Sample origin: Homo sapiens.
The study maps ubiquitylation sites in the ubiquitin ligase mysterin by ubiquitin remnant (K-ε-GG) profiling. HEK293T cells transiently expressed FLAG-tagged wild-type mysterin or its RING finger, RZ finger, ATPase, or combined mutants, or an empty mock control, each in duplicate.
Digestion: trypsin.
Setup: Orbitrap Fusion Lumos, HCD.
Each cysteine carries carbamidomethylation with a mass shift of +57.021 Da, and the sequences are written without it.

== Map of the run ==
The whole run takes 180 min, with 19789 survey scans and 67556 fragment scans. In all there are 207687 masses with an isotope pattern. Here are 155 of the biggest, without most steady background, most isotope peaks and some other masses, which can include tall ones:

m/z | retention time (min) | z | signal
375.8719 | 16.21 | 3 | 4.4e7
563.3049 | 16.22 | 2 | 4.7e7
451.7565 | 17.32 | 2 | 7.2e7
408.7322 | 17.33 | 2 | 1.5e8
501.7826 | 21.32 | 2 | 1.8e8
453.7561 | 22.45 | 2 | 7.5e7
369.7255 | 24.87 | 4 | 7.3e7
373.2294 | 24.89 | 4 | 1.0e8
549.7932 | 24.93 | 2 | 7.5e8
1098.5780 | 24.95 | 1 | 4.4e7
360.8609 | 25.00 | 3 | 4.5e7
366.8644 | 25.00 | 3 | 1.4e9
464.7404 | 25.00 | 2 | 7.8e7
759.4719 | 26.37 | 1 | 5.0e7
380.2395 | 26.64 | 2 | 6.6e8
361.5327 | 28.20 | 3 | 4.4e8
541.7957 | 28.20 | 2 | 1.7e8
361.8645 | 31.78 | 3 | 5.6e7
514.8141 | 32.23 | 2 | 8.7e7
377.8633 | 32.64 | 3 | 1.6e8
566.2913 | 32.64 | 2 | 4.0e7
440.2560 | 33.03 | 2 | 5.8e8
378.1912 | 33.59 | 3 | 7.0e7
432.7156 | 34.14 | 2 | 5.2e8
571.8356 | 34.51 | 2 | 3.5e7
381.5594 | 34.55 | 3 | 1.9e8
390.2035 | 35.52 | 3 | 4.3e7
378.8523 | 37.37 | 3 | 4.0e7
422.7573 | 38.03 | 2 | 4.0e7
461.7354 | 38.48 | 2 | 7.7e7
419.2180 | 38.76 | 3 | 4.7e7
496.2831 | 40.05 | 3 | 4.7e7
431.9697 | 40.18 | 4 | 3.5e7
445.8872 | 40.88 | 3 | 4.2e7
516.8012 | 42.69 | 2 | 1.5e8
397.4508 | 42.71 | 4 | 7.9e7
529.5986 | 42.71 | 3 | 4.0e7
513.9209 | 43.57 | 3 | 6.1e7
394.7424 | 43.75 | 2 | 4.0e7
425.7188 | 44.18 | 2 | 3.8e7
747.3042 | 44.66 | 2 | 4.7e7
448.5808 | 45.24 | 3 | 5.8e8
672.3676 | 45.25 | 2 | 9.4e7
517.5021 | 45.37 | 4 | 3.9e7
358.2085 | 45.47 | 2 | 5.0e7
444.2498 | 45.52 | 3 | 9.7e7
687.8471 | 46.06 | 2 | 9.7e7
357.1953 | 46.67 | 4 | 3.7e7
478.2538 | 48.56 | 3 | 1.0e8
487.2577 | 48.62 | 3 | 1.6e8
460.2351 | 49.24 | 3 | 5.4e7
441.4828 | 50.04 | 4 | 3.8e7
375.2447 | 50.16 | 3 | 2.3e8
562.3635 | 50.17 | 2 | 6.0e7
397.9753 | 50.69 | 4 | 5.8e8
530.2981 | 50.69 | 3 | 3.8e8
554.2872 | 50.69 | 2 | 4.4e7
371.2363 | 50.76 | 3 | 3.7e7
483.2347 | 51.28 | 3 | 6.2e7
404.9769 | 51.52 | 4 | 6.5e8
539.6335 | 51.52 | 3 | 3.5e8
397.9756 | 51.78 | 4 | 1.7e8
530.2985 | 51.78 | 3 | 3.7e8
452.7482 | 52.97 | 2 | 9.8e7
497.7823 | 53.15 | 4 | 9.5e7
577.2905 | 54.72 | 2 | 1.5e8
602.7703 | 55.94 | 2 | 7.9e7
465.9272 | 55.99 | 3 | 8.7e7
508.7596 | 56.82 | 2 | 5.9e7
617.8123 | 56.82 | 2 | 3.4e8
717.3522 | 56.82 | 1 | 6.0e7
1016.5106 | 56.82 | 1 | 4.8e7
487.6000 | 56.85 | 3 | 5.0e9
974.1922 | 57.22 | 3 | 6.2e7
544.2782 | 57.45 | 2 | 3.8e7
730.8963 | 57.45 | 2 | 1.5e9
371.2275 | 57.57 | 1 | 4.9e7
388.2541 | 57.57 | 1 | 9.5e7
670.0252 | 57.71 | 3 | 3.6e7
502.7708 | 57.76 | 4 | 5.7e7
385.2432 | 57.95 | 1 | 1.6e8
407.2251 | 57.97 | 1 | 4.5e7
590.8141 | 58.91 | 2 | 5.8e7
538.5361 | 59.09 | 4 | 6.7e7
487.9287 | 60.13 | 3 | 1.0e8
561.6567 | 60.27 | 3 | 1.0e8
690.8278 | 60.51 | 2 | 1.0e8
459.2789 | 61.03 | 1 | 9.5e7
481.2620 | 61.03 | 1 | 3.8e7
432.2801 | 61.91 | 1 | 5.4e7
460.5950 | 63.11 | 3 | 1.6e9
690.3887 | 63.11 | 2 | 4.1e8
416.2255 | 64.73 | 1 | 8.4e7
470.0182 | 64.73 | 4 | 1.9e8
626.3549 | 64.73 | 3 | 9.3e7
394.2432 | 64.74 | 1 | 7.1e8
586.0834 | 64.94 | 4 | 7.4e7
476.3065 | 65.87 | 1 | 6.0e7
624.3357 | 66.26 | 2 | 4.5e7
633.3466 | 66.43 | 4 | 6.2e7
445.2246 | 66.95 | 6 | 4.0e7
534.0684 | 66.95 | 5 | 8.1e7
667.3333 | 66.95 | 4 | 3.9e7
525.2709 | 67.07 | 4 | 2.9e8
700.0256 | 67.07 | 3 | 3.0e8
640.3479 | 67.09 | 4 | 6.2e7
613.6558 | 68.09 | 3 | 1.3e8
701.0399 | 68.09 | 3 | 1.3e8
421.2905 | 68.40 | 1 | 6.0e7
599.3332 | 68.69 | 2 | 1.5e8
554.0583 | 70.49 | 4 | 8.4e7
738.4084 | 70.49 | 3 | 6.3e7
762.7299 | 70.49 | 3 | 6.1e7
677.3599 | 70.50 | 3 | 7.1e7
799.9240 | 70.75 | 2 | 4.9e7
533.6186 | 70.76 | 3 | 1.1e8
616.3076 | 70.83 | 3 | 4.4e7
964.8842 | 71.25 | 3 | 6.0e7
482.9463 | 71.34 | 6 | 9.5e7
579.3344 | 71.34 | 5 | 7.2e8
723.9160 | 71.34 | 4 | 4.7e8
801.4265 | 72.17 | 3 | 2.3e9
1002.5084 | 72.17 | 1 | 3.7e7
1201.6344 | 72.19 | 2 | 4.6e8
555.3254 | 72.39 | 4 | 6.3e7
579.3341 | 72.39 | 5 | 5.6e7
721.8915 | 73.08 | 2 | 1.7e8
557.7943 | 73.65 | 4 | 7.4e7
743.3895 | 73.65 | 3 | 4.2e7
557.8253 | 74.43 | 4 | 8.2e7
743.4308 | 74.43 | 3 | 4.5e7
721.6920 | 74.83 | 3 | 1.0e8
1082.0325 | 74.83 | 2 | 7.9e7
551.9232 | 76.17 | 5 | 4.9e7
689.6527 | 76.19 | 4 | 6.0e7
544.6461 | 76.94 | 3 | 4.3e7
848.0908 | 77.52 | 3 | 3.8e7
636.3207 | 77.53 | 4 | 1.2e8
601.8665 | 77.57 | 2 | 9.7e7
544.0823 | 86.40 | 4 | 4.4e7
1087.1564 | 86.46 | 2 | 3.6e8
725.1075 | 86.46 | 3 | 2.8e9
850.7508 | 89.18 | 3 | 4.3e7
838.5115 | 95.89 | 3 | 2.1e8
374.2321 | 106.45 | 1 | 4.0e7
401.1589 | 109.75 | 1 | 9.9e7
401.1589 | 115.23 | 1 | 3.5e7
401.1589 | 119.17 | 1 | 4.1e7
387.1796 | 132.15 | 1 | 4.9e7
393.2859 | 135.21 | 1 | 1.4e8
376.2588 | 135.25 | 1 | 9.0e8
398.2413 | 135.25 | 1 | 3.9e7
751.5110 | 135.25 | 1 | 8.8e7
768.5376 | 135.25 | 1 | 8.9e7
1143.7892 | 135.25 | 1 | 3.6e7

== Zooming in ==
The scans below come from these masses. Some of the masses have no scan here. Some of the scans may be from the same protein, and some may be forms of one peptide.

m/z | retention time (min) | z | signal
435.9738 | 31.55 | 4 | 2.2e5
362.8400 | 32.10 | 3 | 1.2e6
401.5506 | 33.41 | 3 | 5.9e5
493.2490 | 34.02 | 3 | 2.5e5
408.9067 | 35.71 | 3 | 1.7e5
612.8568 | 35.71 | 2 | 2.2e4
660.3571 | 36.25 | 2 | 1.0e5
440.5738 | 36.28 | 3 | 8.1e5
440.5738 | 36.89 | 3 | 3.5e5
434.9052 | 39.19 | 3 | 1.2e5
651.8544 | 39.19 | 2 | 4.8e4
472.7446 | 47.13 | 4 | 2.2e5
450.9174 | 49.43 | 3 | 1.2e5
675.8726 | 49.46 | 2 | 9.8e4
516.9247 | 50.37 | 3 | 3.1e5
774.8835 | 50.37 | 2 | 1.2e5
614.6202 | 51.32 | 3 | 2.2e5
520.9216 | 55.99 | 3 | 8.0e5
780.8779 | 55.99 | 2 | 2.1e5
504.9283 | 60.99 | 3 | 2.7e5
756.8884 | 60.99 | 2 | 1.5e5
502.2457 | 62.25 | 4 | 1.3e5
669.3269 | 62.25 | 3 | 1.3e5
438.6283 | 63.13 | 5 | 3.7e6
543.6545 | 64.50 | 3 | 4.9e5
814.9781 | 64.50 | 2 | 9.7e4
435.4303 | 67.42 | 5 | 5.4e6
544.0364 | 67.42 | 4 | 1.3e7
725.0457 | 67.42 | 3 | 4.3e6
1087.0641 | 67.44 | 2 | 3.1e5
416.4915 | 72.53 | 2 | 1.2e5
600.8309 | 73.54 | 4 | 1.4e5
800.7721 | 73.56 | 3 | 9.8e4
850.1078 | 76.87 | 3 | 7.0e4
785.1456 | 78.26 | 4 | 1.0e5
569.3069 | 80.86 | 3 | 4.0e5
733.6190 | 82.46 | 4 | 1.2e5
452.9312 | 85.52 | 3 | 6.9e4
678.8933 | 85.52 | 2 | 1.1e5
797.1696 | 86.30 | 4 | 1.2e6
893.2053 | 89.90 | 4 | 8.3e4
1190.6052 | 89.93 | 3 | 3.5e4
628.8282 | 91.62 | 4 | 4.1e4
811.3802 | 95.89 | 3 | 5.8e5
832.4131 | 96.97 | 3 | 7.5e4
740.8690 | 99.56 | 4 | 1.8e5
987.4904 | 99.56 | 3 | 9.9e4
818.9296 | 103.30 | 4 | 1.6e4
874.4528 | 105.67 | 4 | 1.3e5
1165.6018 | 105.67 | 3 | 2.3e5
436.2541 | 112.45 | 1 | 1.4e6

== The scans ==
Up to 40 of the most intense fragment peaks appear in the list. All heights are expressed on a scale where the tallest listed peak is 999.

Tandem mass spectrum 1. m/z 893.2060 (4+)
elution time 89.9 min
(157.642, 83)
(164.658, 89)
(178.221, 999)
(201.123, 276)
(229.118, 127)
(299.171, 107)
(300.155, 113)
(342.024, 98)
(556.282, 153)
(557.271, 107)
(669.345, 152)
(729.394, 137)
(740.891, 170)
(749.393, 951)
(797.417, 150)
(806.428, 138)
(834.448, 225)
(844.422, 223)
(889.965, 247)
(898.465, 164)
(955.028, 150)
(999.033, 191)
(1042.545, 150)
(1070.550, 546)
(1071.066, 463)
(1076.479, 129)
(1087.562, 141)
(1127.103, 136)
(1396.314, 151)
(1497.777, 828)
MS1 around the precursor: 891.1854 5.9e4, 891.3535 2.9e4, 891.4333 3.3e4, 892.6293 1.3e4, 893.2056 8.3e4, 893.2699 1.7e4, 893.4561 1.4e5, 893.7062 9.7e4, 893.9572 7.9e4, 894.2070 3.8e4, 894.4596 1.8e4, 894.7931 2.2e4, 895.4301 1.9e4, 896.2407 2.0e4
Ions assigned: y6 = 729.39; y7 = 844.42; y12 = 1497.78; y12++ = 749.39; y14++ = 834.45; y15++ = 898.47; y16++ = 955.03; y19++ = 1070.55; y20++ = 1127.10; b2 = 229.12; b3 = 300.16; b5 = 556.28; b6 = 669.35; b7 = 797.42; y12-NH3++ = 740.89; y15-NH3++ = 889.97; a2 = 201.12; IQG internal = 299.17
Interpretation: DIAQQLQATCTSLGSSIQGLPTNVK[+114.0429]DQVQQAR
Confidence in the match: 0.90
Other contenders: none found
From: Perilipin-3 (PLIN3, O60664)

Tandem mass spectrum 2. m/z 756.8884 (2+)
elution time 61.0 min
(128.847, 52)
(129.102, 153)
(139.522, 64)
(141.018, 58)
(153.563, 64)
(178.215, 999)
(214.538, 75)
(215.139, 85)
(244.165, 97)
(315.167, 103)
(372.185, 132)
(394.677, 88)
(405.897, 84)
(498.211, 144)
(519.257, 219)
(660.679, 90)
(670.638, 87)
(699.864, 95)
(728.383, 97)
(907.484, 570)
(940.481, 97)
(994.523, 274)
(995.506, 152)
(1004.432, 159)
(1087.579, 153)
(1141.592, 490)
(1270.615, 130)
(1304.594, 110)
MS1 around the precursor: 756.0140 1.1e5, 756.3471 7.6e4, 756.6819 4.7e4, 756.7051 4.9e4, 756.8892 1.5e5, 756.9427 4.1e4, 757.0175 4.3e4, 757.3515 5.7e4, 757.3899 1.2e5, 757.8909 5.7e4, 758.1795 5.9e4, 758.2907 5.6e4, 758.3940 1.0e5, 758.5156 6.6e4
Ions assigned: y9 = 907.48; y10 = 994.52; y11 = 1141.59; y12 = 1270.62; b2 = 372.19; b3 = 519.26; y1-H2O = 129.10
Interpretation: K[+114.0429]EFSPFGSITSAK
Confidence in the match: 0.90
Other contenders: none found
From: Polyadenylate-binding protein 4 (PABPC4, Q13310)

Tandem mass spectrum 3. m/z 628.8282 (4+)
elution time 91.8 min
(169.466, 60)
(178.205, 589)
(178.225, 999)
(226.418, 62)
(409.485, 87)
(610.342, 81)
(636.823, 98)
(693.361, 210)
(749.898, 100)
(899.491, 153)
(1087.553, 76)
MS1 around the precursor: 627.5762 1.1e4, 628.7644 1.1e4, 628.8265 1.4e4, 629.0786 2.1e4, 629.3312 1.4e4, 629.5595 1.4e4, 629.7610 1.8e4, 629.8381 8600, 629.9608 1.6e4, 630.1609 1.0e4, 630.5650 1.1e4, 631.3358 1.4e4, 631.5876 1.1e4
Ions assigned: b10++ = 636.82; b11++ = 693.36; b12++ = 749.90
Interpretation: GK[+114.0429]VLHEEHVELLMEEFAFLK
Confidence in the match: 0.60
Other contenders: none found
From: Biliverdin reductase A (BLVRA, P53004), if the peptide is right

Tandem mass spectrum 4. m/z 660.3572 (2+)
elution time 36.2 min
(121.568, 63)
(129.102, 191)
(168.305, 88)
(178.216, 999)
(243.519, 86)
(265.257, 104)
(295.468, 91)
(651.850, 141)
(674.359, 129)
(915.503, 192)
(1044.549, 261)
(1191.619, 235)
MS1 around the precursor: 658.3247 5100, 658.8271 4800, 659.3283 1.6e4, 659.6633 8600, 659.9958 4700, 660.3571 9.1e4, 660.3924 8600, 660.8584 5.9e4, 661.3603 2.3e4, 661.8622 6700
Ions assigned: y4 = 674.36; y6 = 915.50; y7 = 1044.55; y8 = 1191.62; parent-NH3++ = 651.85
Interpretation: KFEQLK[+114.0429]QER
Confidence in the match: 0.99
Other contenders: none found
From: Polyadenylate-binding protein 4 (PABPC4, Q13310)

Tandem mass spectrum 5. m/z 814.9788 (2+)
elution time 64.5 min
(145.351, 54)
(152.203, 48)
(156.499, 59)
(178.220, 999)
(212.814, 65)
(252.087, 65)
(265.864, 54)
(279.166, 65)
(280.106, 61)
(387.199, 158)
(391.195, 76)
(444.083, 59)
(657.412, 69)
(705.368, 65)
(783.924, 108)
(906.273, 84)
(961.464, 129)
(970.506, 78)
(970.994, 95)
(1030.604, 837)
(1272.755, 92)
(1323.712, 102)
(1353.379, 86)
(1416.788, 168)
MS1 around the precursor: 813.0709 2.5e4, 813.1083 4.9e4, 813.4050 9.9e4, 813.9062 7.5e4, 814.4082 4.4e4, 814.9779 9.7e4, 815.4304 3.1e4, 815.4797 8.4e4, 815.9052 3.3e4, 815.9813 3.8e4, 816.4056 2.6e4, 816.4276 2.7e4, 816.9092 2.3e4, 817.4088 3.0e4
Ions assigned: y6 = 657.41; y9 = 1030.60; y10 = 1272.76; y12 = 1416.79; GSK[+114.0429] internal = 387.20
Interpretation: IVGSK[+114.0429]PLYVALAQR
Confidence in the match: 0.90
Other contenders: none found
From: Polyadenylate-binding protein 4 (PABPC4, Q13310)

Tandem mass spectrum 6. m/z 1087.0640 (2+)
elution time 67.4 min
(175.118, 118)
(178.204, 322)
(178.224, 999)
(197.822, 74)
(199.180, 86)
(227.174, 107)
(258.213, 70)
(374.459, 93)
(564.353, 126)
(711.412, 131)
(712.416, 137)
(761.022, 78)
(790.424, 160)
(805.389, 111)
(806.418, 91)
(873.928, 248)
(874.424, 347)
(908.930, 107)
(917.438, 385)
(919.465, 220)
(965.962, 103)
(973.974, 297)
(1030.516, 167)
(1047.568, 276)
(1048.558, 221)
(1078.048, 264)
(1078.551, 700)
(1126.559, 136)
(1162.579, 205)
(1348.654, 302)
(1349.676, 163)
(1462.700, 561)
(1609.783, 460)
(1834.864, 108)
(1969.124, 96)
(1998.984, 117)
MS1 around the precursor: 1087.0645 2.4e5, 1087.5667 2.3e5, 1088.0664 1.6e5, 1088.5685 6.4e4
Ions assigned: y1 = 175.12; y5 = 790.42; y6 = 919.47; y7 = 1047.57; y8 = 1162.58; y9 = 1348.65; y10 = 1462.70; y11 = 1609.78; y11++ = 805.39; y12++ = 873.93; y13++ = 917.44; y14++ = 973.97; y15++ = 1030.52; b2 = 227.17; b5 = 564.35; b6 = 711.41; b9 = 1126.56; b15 = 1998.98; y13-NH3++ = 908.93; a2 = 199.18; parent-H2O++ = 1078.05; parent-NH3++ = 1078.55; y12++ isotope = 874.42
Interpretation: ILLSHFNWDKEK[+114.0429]LMER
Confidence in the match: 0.99
Other contenders: none found
From: E3 ubiquitin-protein ligase ARIH1 (ARIH1, Q9Y4X5)

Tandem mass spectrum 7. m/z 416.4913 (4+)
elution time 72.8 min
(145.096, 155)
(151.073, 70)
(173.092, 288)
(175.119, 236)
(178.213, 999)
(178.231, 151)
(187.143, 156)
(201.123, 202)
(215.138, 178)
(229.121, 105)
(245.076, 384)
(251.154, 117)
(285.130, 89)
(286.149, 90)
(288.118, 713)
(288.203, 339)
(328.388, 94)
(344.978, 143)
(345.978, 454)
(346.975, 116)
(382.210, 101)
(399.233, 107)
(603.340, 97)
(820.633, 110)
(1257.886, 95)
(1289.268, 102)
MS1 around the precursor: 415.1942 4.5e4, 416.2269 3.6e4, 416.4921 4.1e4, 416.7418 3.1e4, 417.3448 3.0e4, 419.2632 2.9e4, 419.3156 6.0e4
Ions assigned: no ion series assigned
Interpretation: no peptide assigned

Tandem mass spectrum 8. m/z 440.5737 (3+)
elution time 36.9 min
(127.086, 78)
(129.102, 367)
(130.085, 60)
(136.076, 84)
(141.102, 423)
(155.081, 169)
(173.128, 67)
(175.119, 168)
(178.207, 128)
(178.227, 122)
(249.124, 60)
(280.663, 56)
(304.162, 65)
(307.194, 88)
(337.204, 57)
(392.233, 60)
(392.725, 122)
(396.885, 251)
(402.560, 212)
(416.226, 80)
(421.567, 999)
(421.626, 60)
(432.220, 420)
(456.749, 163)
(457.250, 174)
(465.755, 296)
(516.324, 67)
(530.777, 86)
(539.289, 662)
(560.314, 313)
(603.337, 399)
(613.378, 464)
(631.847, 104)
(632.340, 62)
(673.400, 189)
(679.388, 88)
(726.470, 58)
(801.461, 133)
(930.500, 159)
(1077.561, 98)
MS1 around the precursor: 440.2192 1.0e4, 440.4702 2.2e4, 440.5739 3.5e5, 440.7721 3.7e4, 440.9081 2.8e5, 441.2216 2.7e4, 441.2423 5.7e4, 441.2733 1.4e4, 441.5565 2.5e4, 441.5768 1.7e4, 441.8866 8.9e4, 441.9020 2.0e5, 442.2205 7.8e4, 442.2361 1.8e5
Ions assigned: y1 = 175.12; y2 = 304.16; y3 = 432.22; y4 = 560.31; y4++ = 280.66; y5 = 673.40; y5++ = 337.20; y6 = 801.46; y7 = 930.50; y7++ = 465.76; y8 = 1077.56; y8++ = 539.29; y6-H2O++ = 392.23; y7-H2O++ = 456.75; y8-NH3++ = 530.78; y7-H2O++ isotope = 457.25
Interpretation: K[+114.0429]FEQLKQER
Confidence in the match: 0.99
Other contenders: none found
From: Polyadenylate-binding protein 4 (PABPC4, Q13310)

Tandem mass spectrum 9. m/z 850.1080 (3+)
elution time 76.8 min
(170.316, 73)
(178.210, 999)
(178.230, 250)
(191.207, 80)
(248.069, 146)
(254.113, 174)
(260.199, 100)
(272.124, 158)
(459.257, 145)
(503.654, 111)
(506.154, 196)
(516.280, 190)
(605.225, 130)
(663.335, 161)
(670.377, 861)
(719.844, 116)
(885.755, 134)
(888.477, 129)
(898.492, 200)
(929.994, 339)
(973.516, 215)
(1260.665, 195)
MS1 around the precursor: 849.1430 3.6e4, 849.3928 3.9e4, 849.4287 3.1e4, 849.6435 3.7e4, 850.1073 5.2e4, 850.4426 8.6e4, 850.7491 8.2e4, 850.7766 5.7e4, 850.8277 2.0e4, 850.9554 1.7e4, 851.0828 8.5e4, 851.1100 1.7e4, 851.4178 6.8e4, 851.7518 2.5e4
Ions assigned: y2 = 260.20; y6 = 670.38; y8 = 898.49; b3 = 272.12; b13++ = 719.84; b3-H2O = 254.11
Interpretation: [+42.0106]-ASASGAMAK[+114.0429]HEQILVLDPPTDLK
Confidence in the match: 0.60
Other contenders: none found
From: Vesicle-associated membrane protein-associated protein A (VAPA, Q9P0L0), if the peptide is right

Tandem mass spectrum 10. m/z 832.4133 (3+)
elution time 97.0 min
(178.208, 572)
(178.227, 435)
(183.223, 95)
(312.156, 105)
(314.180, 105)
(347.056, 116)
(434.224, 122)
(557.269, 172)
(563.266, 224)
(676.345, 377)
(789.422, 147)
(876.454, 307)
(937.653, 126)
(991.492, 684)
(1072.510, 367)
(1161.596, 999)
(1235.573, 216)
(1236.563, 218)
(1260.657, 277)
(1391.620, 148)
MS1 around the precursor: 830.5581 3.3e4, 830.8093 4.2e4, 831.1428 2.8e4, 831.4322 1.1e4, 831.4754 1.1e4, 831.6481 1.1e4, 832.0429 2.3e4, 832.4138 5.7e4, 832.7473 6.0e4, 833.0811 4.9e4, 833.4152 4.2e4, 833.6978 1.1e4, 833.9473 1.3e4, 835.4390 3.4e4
Ions assigned: y4 = 563.27; y5 = 676.35; y8 = 991.49; y10 = 1161.60; y11 = 1260.66; b4 = 557.27; b9 = 1072.51; b10 = 1235.57; PVD internal = 312.16
Interpretation: NEK[+114.0429]APVDFGYVGIDSILEQMR
Confidence in the match: 0.99
Other contenders: none found
From: Septin-9 (SEPTIN9, Q9UHD8)

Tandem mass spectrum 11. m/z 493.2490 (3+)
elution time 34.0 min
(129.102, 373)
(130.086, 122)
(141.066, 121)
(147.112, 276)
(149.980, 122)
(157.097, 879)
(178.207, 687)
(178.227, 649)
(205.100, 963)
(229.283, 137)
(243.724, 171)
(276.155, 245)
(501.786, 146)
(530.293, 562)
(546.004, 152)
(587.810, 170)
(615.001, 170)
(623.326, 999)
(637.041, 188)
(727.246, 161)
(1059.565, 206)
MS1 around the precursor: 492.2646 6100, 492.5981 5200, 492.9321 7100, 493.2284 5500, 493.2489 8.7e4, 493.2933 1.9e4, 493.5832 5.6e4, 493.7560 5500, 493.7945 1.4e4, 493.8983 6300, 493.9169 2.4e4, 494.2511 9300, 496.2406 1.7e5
Ions assigned: y1 = 147.11; y2 = 276.16; y7++ = 501.79; y8 = 1059.57; y8++ = 530.29; y9++ = 587.81; y10++ = 623.33; y1-H2O = 129.10; y1-NH3 = 130.09; a2 = 205.10
Interpretation: TMADGNEKK[+114.0429]LEK
Confidence in the match: 0.50
Other contenders: TMADGNEK[+114.0429]KLEK (prob. 0.45)
From: 14-3-3 protein eta (YWHAH, Q04917)

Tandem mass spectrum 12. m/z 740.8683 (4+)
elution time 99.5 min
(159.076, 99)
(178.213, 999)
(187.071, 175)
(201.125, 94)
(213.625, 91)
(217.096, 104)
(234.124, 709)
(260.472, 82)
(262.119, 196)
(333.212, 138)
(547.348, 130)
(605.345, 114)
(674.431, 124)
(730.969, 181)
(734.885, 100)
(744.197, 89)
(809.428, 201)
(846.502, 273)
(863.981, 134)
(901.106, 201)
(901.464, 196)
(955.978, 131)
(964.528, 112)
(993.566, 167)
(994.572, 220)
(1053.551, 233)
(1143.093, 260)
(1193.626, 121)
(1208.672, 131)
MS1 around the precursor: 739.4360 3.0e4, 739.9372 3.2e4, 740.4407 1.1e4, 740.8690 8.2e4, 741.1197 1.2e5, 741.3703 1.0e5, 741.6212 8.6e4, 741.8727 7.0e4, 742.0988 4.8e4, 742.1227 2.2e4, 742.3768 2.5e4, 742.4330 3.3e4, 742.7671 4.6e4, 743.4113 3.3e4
Ions assigned: y3 = 333.21; y5 = 547.35; y7 = 846.50; y8 = 993.57; y10 = 1208.67; y19++ = 1143.09; b2 = 262.12; a2 = 234.12
Interpretation: NFGEEVDDESLKELFSQFGK[+114.0429]TLSVK
Confidence in the match: 0.90
Other contenders: none found
From: Polyadenylate-binding protein 4 (PABPC4, Q13310)

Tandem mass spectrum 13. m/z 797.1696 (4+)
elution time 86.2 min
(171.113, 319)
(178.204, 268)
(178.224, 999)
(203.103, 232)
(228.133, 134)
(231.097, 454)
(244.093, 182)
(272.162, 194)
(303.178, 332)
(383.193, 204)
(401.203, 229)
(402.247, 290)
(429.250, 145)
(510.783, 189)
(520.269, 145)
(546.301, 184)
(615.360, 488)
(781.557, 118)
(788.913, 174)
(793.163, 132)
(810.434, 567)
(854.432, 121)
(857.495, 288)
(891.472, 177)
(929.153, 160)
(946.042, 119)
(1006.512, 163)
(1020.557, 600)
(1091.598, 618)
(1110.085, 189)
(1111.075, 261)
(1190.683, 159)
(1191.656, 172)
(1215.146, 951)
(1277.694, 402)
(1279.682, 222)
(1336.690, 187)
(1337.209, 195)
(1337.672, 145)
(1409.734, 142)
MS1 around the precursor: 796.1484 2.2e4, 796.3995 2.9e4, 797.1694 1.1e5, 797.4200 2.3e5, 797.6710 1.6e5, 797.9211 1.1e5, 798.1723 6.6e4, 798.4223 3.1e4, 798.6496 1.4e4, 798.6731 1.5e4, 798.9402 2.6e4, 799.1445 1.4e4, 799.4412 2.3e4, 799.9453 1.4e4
Ions assigned: y3 = 303.18; y4 = 402.25; y6 = 615.36; y7 = 857.50; y7++ = 429.25; y8 = 1020.56; y8++ = 510.78; y9 = 1091.60; y9++ = 546.30; y10 = 1190.68; y11 = 1277.69; y19++ = 1110.09; y21++ = 1215.15; y21+++ = 810.43; y22++ = 1279.68; y23++ = 1336.69; y23+++ = 891.47; y24+++ = 929.15; b2 = 171.11; b3 = 272.16; b4 = 401.20; b8 = 854.43; b4-H2O = 383.19; TE-CO internal = 203.10; LN internal = 228.13; TE internal = 231.10; NE internal = 244.09
Interpretation: AVTELNEPLSNEDRNLLSVAYK[+114.0429]NVVGAR
Confidence in the match: 0.99
Other contenders: none found
From: 14-3-3 protein eta (YWHAH, Q04917)

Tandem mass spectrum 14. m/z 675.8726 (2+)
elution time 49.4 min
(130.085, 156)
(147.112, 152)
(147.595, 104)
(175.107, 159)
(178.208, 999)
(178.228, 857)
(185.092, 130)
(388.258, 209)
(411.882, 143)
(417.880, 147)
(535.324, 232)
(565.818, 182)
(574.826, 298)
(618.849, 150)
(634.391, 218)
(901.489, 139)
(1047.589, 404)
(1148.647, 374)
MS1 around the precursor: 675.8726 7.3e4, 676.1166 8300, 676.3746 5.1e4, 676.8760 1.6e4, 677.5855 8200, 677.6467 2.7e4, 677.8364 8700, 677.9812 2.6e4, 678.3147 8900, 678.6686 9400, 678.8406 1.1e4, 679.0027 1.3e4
Ions assigned: y1 = 147.11; y4 = 388.26; y5 = 535.32; y6 = 634.39; y9 = 1047.59; y10 = 1148.65; y10++ = 574.83; y1-NH3 = 130.09; y10-H2O++ = 565.82; b2-H2O = 185.09; a2 = 175.11
Interpretation: TTTGNK[+114.0429]VFGALK
Confidence in the match: 0.99
Other contenders: none found
From: Large ribosomal subunit protein uL18 (RPL5, P46777)

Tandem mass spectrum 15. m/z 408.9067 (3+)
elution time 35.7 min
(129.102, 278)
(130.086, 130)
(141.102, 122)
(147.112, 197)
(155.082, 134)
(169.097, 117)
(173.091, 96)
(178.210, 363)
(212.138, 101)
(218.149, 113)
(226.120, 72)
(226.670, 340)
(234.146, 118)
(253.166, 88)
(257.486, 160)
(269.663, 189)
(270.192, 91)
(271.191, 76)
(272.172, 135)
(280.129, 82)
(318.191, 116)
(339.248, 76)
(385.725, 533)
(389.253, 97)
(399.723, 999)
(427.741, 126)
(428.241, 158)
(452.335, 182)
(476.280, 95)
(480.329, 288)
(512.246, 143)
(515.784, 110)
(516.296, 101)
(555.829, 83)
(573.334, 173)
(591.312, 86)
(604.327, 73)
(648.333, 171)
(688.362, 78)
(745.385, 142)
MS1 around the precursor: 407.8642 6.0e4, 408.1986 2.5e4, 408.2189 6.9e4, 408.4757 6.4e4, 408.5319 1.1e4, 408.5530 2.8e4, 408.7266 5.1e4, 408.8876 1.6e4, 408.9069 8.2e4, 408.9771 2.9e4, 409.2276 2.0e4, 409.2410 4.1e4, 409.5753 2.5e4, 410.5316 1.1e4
Ions assigned: y1 = 147.11; y2 = 234.15; y4 = 591.31; y5 = 648.33; y6 = 745.39; b2 = 270.19; b4 = 480.33; y1-H2O = 129.10; y1-NH3 = 130.09; b2-NH3 = 253.17; a3 = 339.25; a4 = 452.34; PGK[+114.0429]D internal = 512.25
Interpretation: LRPLPGK[+114.0429]DSK
Confidence in the match: 0.99
Other contenders: none found
From: Receptor-type tyrosine-protein phosphatase gamma (PTPRG, P23470)

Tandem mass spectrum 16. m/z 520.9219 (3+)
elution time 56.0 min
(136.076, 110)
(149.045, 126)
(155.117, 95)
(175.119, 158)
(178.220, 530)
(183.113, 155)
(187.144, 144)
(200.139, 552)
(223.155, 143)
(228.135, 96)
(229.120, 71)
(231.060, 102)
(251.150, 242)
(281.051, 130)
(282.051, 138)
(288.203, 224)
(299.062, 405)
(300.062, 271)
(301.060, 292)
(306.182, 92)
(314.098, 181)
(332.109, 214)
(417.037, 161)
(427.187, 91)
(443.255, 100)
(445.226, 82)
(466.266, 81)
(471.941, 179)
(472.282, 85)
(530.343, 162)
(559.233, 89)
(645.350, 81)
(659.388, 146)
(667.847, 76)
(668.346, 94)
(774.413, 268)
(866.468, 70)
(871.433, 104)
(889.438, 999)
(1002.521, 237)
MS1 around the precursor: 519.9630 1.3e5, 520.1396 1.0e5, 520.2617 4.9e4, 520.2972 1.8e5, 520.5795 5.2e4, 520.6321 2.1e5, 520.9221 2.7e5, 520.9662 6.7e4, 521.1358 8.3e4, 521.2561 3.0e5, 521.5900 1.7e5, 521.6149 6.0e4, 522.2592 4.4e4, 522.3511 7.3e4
Ions assigned: y1 = 175.12; y2 = 288.20; y3 = 530.34; y4 = 659.39; y5 = 774.41; y6 = 889.44; y6++ = 445.23; y7 = 1002.52; b2 = 228.14; b5 = 559.23; y6-H2O = 871.43; a2 = 200.14; LD internal = 229.12; DD internal = 231.06; DDT-H2O internal = 314.10; DDT internal = 332.11
Interpretation: NLDDTIDDEK[+114.0429]LR
Confidence in the match: 0.99
Other contenders: none found
From: Polyadenylate-binding protein 4 (PABPC4, Q13310) (or a close relative)

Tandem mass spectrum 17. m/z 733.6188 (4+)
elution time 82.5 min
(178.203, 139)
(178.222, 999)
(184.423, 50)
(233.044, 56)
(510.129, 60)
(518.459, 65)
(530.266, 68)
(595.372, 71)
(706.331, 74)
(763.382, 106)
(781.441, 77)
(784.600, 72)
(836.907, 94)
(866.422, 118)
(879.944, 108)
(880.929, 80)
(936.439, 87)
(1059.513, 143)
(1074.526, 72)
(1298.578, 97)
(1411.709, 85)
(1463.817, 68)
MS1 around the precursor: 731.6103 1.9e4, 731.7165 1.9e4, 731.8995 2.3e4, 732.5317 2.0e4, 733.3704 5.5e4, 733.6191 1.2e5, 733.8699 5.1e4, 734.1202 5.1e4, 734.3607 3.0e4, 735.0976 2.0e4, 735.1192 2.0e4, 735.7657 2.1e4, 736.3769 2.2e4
Ions assigned: y7 = 936.44; y10 = 1298.58; y11++ = 706.33; y14++ = 879.94; b4 = 595.37; b6 = 781.44; b8 = 1059.51; b8++ = 530.27
Interpretation: RK[+114.0429]PVEGYDISFLITNFHTEQMYK via the M+1 peak
Confidence in the match: 0.90
Other contenders: none found
From: Actin-related protein 2/3 complex subunit 4 (ARPC4, P59998)

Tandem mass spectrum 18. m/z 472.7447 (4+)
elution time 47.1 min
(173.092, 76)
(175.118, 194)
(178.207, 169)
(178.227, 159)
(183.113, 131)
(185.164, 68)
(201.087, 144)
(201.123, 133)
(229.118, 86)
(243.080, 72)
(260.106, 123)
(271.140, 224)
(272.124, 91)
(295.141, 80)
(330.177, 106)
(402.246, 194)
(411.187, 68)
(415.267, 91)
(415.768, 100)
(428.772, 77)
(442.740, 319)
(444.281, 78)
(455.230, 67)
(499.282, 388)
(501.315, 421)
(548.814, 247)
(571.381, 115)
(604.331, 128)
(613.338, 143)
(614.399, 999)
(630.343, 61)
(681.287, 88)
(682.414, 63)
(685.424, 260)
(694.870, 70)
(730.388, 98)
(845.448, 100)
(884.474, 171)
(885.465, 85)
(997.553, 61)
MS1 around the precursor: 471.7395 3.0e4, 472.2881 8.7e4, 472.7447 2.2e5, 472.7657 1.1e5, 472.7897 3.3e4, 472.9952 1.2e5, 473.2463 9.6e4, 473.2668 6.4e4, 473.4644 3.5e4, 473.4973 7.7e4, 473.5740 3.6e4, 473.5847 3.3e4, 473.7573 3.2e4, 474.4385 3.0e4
Ions assigned: y1 = 175.12; y4 = 682.41; y6 = 884.47; y6++ = 442.74; y7 = 997.55; y7++ = 499.28; y8++ = 548.81; y9++ = 613.34; y10++ = 694.87; y11++ = 730.39; b2 = 229.12; y9-H2O++ = 604.33; b4-H2O = 411.19; a2 = 201.12; AEA internal = 272.12
Interpretation: EVAEAYEVLSDK[+114.0429]HKR
Confidence in the match: 0.60
Other contenders: EVAEAYEVLSDKHK[+114.0429]R (prob. 0.40)
From: DnaJ homolog subfamily B member 2 (DNAJB2, P25686)

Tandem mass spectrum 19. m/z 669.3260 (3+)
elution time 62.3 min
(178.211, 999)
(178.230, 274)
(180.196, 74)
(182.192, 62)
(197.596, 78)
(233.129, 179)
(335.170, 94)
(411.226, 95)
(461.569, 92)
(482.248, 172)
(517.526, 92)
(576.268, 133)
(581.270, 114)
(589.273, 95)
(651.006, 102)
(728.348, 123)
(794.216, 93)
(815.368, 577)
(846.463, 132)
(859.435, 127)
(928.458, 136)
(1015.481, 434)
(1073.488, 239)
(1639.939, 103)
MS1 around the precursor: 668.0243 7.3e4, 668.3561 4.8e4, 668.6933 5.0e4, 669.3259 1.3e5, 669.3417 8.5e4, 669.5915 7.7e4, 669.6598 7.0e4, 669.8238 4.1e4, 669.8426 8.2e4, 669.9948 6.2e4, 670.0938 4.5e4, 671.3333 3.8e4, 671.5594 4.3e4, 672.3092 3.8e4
Ions assigned: y4 = 581.27; y5 = 728.35; y6 = 815.37; y7 = 928.46; y8 = 1015.48
Interpretation: K[+114.0429]FN[+0.9840]GDSKVSISFENYR
Confidence in the match: 0.90
Other contenders: none found
From: Serine/threonine-protein kinase RIO3 (RIOK3, O14730)

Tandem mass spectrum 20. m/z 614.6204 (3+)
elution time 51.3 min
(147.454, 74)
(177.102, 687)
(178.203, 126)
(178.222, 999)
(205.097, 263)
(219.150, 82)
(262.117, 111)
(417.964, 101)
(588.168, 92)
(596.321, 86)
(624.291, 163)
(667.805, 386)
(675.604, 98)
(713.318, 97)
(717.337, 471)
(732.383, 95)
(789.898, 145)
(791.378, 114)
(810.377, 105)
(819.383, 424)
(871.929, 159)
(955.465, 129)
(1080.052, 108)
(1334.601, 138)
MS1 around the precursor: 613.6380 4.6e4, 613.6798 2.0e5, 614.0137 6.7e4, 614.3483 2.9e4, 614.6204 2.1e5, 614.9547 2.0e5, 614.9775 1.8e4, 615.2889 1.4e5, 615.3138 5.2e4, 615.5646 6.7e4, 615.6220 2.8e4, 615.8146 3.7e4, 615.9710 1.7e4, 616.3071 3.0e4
Ions assigned: y6 = 713.32; y7 = 955.47; y9++ = 624.29; y10 = 1334.60; y10++ = 667.81; y11++ = 717.34; y13++ = 819.38; b2 = 205.10; b3 = 262.12; y13-H2O++ = 810.38; a2 = 177.10
Interpretation: GFGFVSYEK[+114.0429]HEDANK
Confidence in the match: 0.90
Other contenders: GFGFVSYEKHEDANK[+114.0429] (prob. 0.05)
From: Polyadenylate-binding protein 4 (PABPC4, Q13310)

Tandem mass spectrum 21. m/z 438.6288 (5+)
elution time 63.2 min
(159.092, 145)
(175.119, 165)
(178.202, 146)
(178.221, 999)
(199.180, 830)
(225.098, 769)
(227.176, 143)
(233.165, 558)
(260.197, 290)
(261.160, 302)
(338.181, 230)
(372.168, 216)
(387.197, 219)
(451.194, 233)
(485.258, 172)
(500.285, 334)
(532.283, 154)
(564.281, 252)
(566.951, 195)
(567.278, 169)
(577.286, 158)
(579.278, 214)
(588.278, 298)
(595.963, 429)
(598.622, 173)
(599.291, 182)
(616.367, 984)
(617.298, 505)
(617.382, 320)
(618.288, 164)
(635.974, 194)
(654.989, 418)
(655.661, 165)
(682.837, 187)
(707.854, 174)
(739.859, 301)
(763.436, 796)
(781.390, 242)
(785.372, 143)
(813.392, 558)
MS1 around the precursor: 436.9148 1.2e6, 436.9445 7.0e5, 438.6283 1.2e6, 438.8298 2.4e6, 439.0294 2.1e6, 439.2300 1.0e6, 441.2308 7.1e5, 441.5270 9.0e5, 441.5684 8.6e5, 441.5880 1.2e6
Relative to scan 6, this peptide measures about 15.99 Da heavier. The peaks in common include that scan's b2 and y1. Moved by the same mass, divided by the ion's charge: scan 6's y11++ to 813.39.
Ions assigned: y1 = 175.12; y3 = 451.19; y4 = 564.28; y7++ = 532.28; y9++ = 682.84; y10++ = 739.86; y11++ = 813.39; y12+++ = 588.28; y13+++ = 617.30; y14+++ = 654.99; b2 = 227.18; y3-CH4SO = 387.20; y4-CH4SO = 500.29; y10-CH4SO++ = 707.85; y11-CH4SO++ = 781.39; a2 = 199.18; LSH internal = 338.18; SHF internal = 372.17; imm W = 159.09
Interpretation: ILLSHFNWDKEK[+114.0429]LM[+15.9949]ER
Confidence in the match: 0.60
Other contenders: ILLSHFNWDK[+114.0429]EKLM[+15.9949]ER (prob. 0.35)
From: E3 ubiquitin-protein ligase ARIH1 (ARIH1, Q9Y4X5)

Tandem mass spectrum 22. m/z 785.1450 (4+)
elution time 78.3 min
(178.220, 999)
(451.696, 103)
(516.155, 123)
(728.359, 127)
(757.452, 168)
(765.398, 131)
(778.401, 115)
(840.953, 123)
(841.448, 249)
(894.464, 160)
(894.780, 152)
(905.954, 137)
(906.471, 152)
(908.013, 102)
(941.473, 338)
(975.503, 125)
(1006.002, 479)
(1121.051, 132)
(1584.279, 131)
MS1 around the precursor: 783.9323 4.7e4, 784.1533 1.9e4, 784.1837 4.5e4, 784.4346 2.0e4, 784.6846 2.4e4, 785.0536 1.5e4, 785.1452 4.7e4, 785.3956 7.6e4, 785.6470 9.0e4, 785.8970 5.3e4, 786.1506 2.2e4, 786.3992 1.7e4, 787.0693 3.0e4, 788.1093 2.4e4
Ions assigned: y12++ = 728.36; y14++ = 841.45; y15++ = 905.95; y16++ = 941.47; y17++ = 1006.00; b15++ = 906.47
Interpretation: ETINK[+114.0429]AQEVEAELLESHQEETNQLLK
Confidence in the match: 0.60
Other contenders: none found
From: Golgin subfamily A member 4 (GOLGA4, Q13439), if the peptide is right

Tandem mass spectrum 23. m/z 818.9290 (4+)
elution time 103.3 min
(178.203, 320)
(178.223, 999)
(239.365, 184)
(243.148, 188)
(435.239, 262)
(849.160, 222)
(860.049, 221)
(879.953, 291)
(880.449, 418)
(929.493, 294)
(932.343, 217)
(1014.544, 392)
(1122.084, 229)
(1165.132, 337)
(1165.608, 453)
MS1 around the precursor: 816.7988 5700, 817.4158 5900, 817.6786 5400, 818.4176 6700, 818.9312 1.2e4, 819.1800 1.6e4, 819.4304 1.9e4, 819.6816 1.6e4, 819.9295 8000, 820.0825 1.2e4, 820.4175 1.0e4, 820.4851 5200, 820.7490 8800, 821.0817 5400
Ions assigned: y3 = 435.24; y14++ = 879.95; y15++ = 929.49; y17++ = 1014.54; y20++ = 1165.13; y14++ isotope = 880.45
Interpretation: ETQAINSSLSTLGLVIMALSNK[+114.0429]ESHVPYR
Confidence in the match: 0.60
Other contenders: none found
From: Kinesin-like protein KIFC1 (KIFC1, Q9BW19), if the peptide is right

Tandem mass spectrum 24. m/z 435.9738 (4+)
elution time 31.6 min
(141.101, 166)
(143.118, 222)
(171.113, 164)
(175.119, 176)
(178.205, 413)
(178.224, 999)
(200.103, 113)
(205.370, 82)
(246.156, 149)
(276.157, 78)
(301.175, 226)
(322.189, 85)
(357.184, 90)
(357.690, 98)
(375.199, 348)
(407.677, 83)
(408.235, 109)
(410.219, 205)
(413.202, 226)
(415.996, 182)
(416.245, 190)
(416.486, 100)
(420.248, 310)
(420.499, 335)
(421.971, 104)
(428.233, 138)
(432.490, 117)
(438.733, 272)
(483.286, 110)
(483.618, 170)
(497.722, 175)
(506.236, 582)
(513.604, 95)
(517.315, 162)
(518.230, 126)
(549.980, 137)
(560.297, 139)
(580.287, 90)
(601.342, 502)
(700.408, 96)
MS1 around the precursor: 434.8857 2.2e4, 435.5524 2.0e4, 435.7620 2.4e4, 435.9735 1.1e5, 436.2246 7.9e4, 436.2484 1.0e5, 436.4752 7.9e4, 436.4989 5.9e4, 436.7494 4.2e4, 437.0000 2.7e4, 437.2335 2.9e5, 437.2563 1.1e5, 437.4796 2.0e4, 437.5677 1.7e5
Ions assigned: y1 = 175.12; y2 = 246.16; y3 = 375.20; b8++ = 413.20; b10++ = 506.24; y3-H2O = 357.18; b10-NH3++ = 497.72
Interpretation: RSASASHQADIK[+114.0429]EAR
Confidence in the match: 0.90
Other contenders: none found
From: Delta(14)-sterol reductase LBR (LBR, Q14739)

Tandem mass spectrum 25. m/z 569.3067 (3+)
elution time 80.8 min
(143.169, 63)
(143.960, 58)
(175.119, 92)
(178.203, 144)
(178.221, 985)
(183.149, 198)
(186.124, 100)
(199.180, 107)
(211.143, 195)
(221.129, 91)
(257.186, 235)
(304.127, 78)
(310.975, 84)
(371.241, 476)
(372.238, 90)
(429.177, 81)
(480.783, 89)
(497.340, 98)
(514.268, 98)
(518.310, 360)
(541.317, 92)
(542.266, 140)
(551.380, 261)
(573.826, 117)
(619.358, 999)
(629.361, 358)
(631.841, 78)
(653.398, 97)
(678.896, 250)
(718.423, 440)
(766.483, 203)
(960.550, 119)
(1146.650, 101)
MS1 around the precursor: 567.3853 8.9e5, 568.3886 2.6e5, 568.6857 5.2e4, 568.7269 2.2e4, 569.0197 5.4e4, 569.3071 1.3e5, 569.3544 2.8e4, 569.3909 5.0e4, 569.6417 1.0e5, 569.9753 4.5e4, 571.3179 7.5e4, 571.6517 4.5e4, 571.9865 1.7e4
Ions assigned: y1 = 175.12; y3 = 371.24; y3++ = 186.12; y4 = 518.31; y5 = 619.36; y6 = 718.42; y7++ = 480.78; y8 = 1146.65; y8++ = 573.83; y10++ = 678.90; b4-H2O = 429.18; b5-H2O = 542.27; PL-CO internal = 183.15; PL internal = 211.14
Interpretation: EGYPLWK[+114.0429]VTFPVR
Confidence in the match: 0.99
Other contenders: none found
From: Purine nucleoside phosphorylase (PNP, P00491)

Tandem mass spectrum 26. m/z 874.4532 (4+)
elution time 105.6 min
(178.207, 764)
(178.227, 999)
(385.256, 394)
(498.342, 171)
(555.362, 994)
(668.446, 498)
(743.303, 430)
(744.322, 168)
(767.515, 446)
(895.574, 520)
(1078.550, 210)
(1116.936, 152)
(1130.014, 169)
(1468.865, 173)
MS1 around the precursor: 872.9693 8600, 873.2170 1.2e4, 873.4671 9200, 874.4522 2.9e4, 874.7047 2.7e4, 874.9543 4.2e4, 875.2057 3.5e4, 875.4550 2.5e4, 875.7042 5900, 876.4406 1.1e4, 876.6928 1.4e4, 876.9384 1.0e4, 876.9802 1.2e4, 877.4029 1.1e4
Ions assigned: y3 = 385.26; y4 = 498.34; y5 = 555.36; y6 = 668.45; y7 = 767.52; y8 = 895.57; b6 = 743.30; b18++ = 1130.01
Interpretation: CPEDQLPLDYAK[+114.0429]IYPDPELEVQVLGLPIR
Confidence in the match: 0.90
Other contenders: none found
From: TNF receptor-associated factor 4 (TRAF4, Q9BUZ4)

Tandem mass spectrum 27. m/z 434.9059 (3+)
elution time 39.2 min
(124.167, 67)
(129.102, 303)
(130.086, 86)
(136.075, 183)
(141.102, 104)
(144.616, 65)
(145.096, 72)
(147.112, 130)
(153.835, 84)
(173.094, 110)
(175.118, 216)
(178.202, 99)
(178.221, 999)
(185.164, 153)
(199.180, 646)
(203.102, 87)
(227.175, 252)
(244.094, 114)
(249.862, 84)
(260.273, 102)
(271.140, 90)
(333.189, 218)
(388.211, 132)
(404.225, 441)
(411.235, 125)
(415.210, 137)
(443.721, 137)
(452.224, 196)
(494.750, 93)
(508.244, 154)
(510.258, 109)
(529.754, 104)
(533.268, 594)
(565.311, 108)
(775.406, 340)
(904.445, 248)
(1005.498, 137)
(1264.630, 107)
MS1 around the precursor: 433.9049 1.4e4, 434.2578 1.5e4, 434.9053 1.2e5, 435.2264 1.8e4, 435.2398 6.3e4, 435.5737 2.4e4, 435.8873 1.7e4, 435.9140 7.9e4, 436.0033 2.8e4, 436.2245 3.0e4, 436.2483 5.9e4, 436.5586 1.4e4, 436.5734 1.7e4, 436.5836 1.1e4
Ions assigned: y1 = 175.12; y3 = 333.19; y4 = 404.23; y5 = 533.27; y6 = 775.41; y6++ = 388.21; y7 = 904.45; y8 = 1005.50; b2 = 227.18; y7-H2O++ = 443.72; a2 = 199.18; AT-CO internal = 145.10; AT internal = 173.09
Interpretation: LLATEK[+114.0429]EASAR
Confidence in the match: 0.99
Other contenders: none found
From: Induced myeloid leukemia cell differentiation protein Mcl-1 (MCL1, Q07820)

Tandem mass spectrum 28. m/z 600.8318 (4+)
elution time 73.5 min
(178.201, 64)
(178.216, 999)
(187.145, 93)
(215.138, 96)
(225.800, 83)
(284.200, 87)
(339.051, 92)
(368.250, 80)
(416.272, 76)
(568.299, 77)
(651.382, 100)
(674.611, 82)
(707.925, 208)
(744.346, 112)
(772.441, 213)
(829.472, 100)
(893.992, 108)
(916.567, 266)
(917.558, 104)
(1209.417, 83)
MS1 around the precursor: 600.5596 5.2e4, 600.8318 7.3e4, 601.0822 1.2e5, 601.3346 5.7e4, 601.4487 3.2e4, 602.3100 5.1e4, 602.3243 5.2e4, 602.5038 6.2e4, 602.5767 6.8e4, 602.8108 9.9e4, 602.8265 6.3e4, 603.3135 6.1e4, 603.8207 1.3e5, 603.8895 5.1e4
Ions assigned: y7 = 916.57; y10++ = 651.38; y11++ = 707.93; y12++ = 772.44; b2 = 215.14; b7 = 744.35; a2 = 187.15
Interpretation: LTGDVEELEIQEKPALK[+114.0429]VFK
Confidence in the match: 0.85
Other contenders: none found
From: Cleavage and polyadenylation specificity factor subunit 3 (CPSF3, Q9UKF6)

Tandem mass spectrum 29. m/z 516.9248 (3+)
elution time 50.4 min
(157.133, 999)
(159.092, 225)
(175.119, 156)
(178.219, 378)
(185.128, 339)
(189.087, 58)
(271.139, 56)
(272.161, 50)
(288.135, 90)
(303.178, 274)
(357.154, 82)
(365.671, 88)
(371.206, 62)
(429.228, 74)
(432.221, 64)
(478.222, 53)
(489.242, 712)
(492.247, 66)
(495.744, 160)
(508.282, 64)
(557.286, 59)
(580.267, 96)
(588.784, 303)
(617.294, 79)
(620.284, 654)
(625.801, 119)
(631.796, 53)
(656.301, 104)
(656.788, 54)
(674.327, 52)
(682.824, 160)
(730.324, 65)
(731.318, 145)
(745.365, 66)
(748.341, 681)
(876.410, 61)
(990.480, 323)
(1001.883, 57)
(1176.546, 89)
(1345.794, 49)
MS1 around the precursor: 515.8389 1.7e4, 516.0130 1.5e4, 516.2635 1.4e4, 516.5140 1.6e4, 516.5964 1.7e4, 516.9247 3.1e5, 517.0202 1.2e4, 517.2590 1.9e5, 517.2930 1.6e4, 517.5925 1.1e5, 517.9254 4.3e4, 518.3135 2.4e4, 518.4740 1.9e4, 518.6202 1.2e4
Ions assigned: y1 = 175.12; y2 = 303.18; y3 = 432.22; y4 = 489.24; y5 = 620.28; y6 = 748.34; y7 = 990.48; y7++ = 495.74; y8++ = 588.78; y10++ = 682.82; b2 = 185.13; b3 = 272.16; y6-H2O = 730.32; y6-NH3 = 731.32; y6-H2O++ = 365.67; y8-NH3++ = 580.27; a2 = 157.13; ST internal = 189.09; TW internal = 288.14; K[+114.0429]Q internal = 371.21; WK[+114.0429] internal = 429.23; WK[+114.0429]Q internal = 557.29; imm W = 159.09
Interpretation: ALSTWK[+114.0429]QMGEQR
Confidence in the match: 0.99
Other contenders: none found
From: Purine nucleoside phosphorylase (PNP, P00491)

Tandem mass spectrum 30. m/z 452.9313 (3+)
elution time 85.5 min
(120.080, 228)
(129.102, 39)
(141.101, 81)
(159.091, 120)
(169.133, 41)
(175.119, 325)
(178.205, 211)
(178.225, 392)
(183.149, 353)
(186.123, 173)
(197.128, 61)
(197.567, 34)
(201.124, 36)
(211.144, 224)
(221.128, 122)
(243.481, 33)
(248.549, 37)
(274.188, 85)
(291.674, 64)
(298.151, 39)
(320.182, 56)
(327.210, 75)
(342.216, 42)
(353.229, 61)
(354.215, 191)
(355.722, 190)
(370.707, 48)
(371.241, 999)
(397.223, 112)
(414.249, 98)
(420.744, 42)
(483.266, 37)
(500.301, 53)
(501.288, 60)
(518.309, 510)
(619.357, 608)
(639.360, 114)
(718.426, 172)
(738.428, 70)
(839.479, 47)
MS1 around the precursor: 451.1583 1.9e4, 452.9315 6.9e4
Against scan 25, the neutral mass is about 349.13 Da lighter. Recurring here: scan 25's y1, y3, y3++, y4, y5 and y6.
Ions assigned: y1 = 175.12; y2 = 274.19; y3 = 371.24; y3++ = 186.12; y4 = 518.31; y5 = 619.36; y6 = 718.43; b2 = 211.14; b3 = 397.22; b4 = 639.36; b4++ = 320.18; b5 = 738.43; b6 = 839.48; y3-H2O = 353.23; y3-NH3 = 354.22; y4-H2O = 500.30; y4-NH3 = 501.29; a2 = 183.15; PV-CO internal = 169.13; PV internal = 197.13; VT internal = 201.12; K[+114.0429]V internal = 342.22; imm F = 120.08; imm W = 159.09
Interpretation: PLWK[+114.0429]VTFPVR
Confidence in the match: 0.99
Other contenders: none found
From: Purine nucleoside phosphorylase (PNP, P00491)

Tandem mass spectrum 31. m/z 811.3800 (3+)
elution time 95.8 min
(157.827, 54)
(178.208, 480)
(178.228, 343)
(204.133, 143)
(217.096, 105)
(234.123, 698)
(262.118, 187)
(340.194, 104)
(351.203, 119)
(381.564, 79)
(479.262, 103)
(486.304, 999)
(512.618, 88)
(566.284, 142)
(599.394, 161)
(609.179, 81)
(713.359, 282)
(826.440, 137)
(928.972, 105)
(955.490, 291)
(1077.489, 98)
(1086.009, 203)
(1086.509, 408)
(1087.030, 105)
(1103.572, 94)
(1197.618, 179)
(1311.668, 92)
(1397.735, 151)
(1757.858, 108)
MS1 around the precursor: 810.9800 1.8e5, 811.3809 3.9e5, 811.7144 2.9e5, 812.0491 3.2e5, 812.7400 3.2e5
Ions assigned: y2 = 204.13; y3 = 351.20; y4 = 479.26; y5 = 566.28; y6 = 713.36; y7 = 826.44; y8 = 955.49; y9 = 1197.62; y11 = 1397.74; y18++ = 1086.01; b2 = 262.12; y18-NH3++ = 1077.49; a2 = 234.12; y18++ isotope = 1086.51
Interpretation: NFGEEVDDESLK[+114.0429]ELFSQFGK
Confidence in the match: 0.99
Other contenders: none found
From: Polyadenylate-binding protein 4 (PABPC4, Q13310)

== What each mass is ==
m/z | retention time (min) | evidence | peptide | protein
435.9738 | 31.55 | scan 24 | RSASASHQADIK[+114.0429]EAR | LBR
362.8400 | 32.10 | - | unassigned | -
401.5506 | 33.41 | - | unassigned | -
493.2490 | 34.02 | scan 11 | TMADGNEKK[+114.0429]LEK (site uncertain) | YWHAH
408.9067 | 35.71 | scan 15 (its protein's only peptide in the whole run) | LRPLPGK[+114.0429]DSK | PTPRG (rests on one peptide)
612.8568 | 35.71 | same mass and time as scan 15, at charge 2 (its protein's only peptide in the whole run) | LRPLPGK[+114.0429]DSK | PTPRG (rests on one peptide)
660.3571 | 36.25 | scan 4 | KFEQLK[+114.0429]QER | PABPC4
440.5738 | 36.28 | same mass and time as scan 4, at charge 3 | KFEQLK[+114.0429]QER | PABPC4
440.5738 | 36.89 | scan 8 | K[+114.0429]FEQLKQER | PABPC4
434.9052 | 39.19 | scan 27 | LLATEK[+114.0429]EASAR | MCL1
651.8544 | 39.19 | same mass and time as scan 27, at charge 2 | LLATEK[+114.0429]EASAR | MCL1
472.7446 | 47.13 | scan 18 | EVAEAYEVLSDK[+114.0429]HKR (site uncertain) | DNAJB2
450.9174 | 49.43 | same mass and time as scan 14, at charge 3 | TTTGNK[+114.0429]VFGALK | RPL5
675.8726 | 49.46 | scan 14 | TTTGNK[+114.0429]VFGALK | RPL5
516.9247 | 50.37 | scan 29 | ALSTWK[+114.0429]QMGEQR | PNP
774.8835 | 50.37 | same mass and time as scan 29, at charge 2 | ALSTWK[+114.0429]QMGEQR | PNP
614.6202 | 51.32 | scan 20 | GFGFVSYEK[+114.0429]HEDANK (site uncertain) | PABPC4
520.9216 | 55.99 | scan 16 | NLDDTIDDEK[+114.0429]LR | PABPC4 (or a close relative)
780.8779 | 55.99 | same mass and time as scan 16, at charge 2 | NLDDTIDDEK[+114.0429]LR | PABPC4 (or a close relative)
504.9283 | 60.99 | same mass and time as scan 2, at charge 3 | K[+114.0429]EFSPFGSITSAK | PABPC4
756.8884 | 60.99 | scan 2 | K[+114.0429]EFSPFGSITSAK | PABPC4
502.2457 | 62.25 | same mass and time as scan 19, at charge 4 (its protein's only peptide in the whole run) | K[+114.0429]FN[+0.9840]GDSKVSISFENYR | RIOK3 (rests on one peptide)
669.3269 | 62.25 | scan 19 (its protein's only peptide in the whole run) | K[+114.0429]FN[+0.9840]GDSKVSISFENYR | RIOK3 (rests on one peptide)
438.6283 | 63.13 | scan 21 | ILLSHFNWDKEK[+114.0429]LM[+15.9949]ER (site uncertain) | ARIH1
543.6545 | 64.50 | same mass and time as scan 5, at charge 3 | IVGSK[+114.0429]PLYVALAQR | PABPC4
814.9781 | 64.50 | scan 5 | IVGSK[+114.0429]PLYVALAQR | PABPC4
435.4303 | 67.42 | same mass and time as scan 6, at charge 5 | ILLSHFNWDKEK[+114.0429]LMER | ARIH1
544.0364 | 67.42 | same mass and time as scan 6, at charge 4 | ILLSHFNWDKEK[+114.0429]LMER | ARIH1
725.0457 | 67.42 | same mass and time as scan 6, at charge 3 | ILLSHFNWDKEK[+114.0429]LMER | ARIH1
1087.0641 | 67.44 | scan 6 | ILLSHFNWDKEK[+114.0429]LMER | ARIH1
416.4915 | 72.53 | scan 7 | unassigned | -
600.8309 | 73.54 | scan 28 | LTGDVEELEIQEKPALK[+114.0429]VFK | CPSF3
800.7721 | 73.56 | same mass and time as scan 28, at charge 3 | LTGDVEELEIQEKPALK[+114.0429]VFK | CPSF3
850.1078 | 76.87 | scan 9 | [+42.0106]-ASASGAMAK[+114.0429]HEQILVLDPPTDLK (uncertain) | VAPA, if the peptide is right
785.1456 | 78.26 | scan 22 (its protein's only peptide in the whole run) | ETINK[+114.0429]AQEVEAELLESHQEETNQLLK (uncertain) | GOLGA4, if the peptide is right (rests on one peptide)
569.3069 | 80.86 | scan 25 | EGYPLWK[+114.0429]VTFPVR | PNP
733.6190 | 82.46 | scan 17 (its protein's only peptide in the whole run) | RK[+114.0429]PVEGYDISFLITNFHTEQMYK via the M+1 peak | ARPC4 (rests on one peptide)
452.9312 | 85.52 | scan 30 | PLWK[+114.0429]VTFPVR | PNP
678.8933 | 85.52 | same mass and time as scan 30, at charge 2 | PLWK[+114.0429]VTFPVR | PNP
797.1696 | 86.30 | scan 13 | AVTELNEPLSNEDRNLLSVAYK[+114.0429]NVVGAR | YWHAH
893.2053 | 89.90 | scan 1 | DIAQQLQATCTSLGSSIQGLPTNVK[+114.0429]DQVQQAR | PLIN3
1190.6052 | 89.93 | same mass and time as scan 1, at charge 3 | DIAQQLQATCTSLGSSIQGLPTNVK[+114.0429]DQVQQAR | PLIN3
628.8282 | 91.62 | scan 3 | GK[+114.0429]VLHEEHVELLMEEFAFLK (uncertain) | BLVRA, if the peptide is right
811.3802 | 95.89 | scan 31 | NFGEEVDDESLK[+114.0429]ELFSQFGK | PABPC4
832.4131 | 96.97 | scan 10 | NEK[+114.0429]APVDFGYVGIDSILEQMR | SEPTIN9
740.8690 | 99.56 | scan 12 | NFGEEVDDESLKELFSQFGK[+114.0429]TLSVK | PABPC4
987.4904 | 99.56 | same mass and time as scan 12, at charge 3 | NFGEEVDDESLKELFSQFGK[+114.0429]TLSVK | PABPC4
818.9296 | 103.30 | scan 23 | ETQAINSSLSTLGLVIMALSNK[+114.0429]ESHVPYR (uncertain) | KIFC1, if the peptide is right
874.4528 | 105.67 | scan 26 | CPEDQLPLDYAK[+114.0429]IYPDPELEVQVLGLPIR | TRAF4
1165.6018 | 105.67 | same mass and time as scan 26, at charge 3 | CPEDQLPLDYAK[+114.0429]IYPDPELEVQVLGLPIR | TRAF4
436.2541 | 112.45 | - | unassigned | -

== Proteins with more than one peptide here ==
- Scans 2, 4, 5, 8, 12, 16, 20 and 31: 7 peptides of Polyadenylate-binding protein 4 (PABPC4, Q13310). These scans cover residues 197-221, 232-246, 279-287, 300-324 and 357-370 of its 644 residues. 1 of the peptides could also come from a close relative.
- Scans 11 and 13: 2 peptides of 14-3-3 protein eta (YWHAH, Q04917). These scans cover residues 29-56 and 70-81 of its 246 residues.
- Scans 25, 29 and 30: 3 peptides of Purine nucleoside phosphorylase (PNP, P00491). These scans cover residues 89-101 and 174-185 of its 289 residues.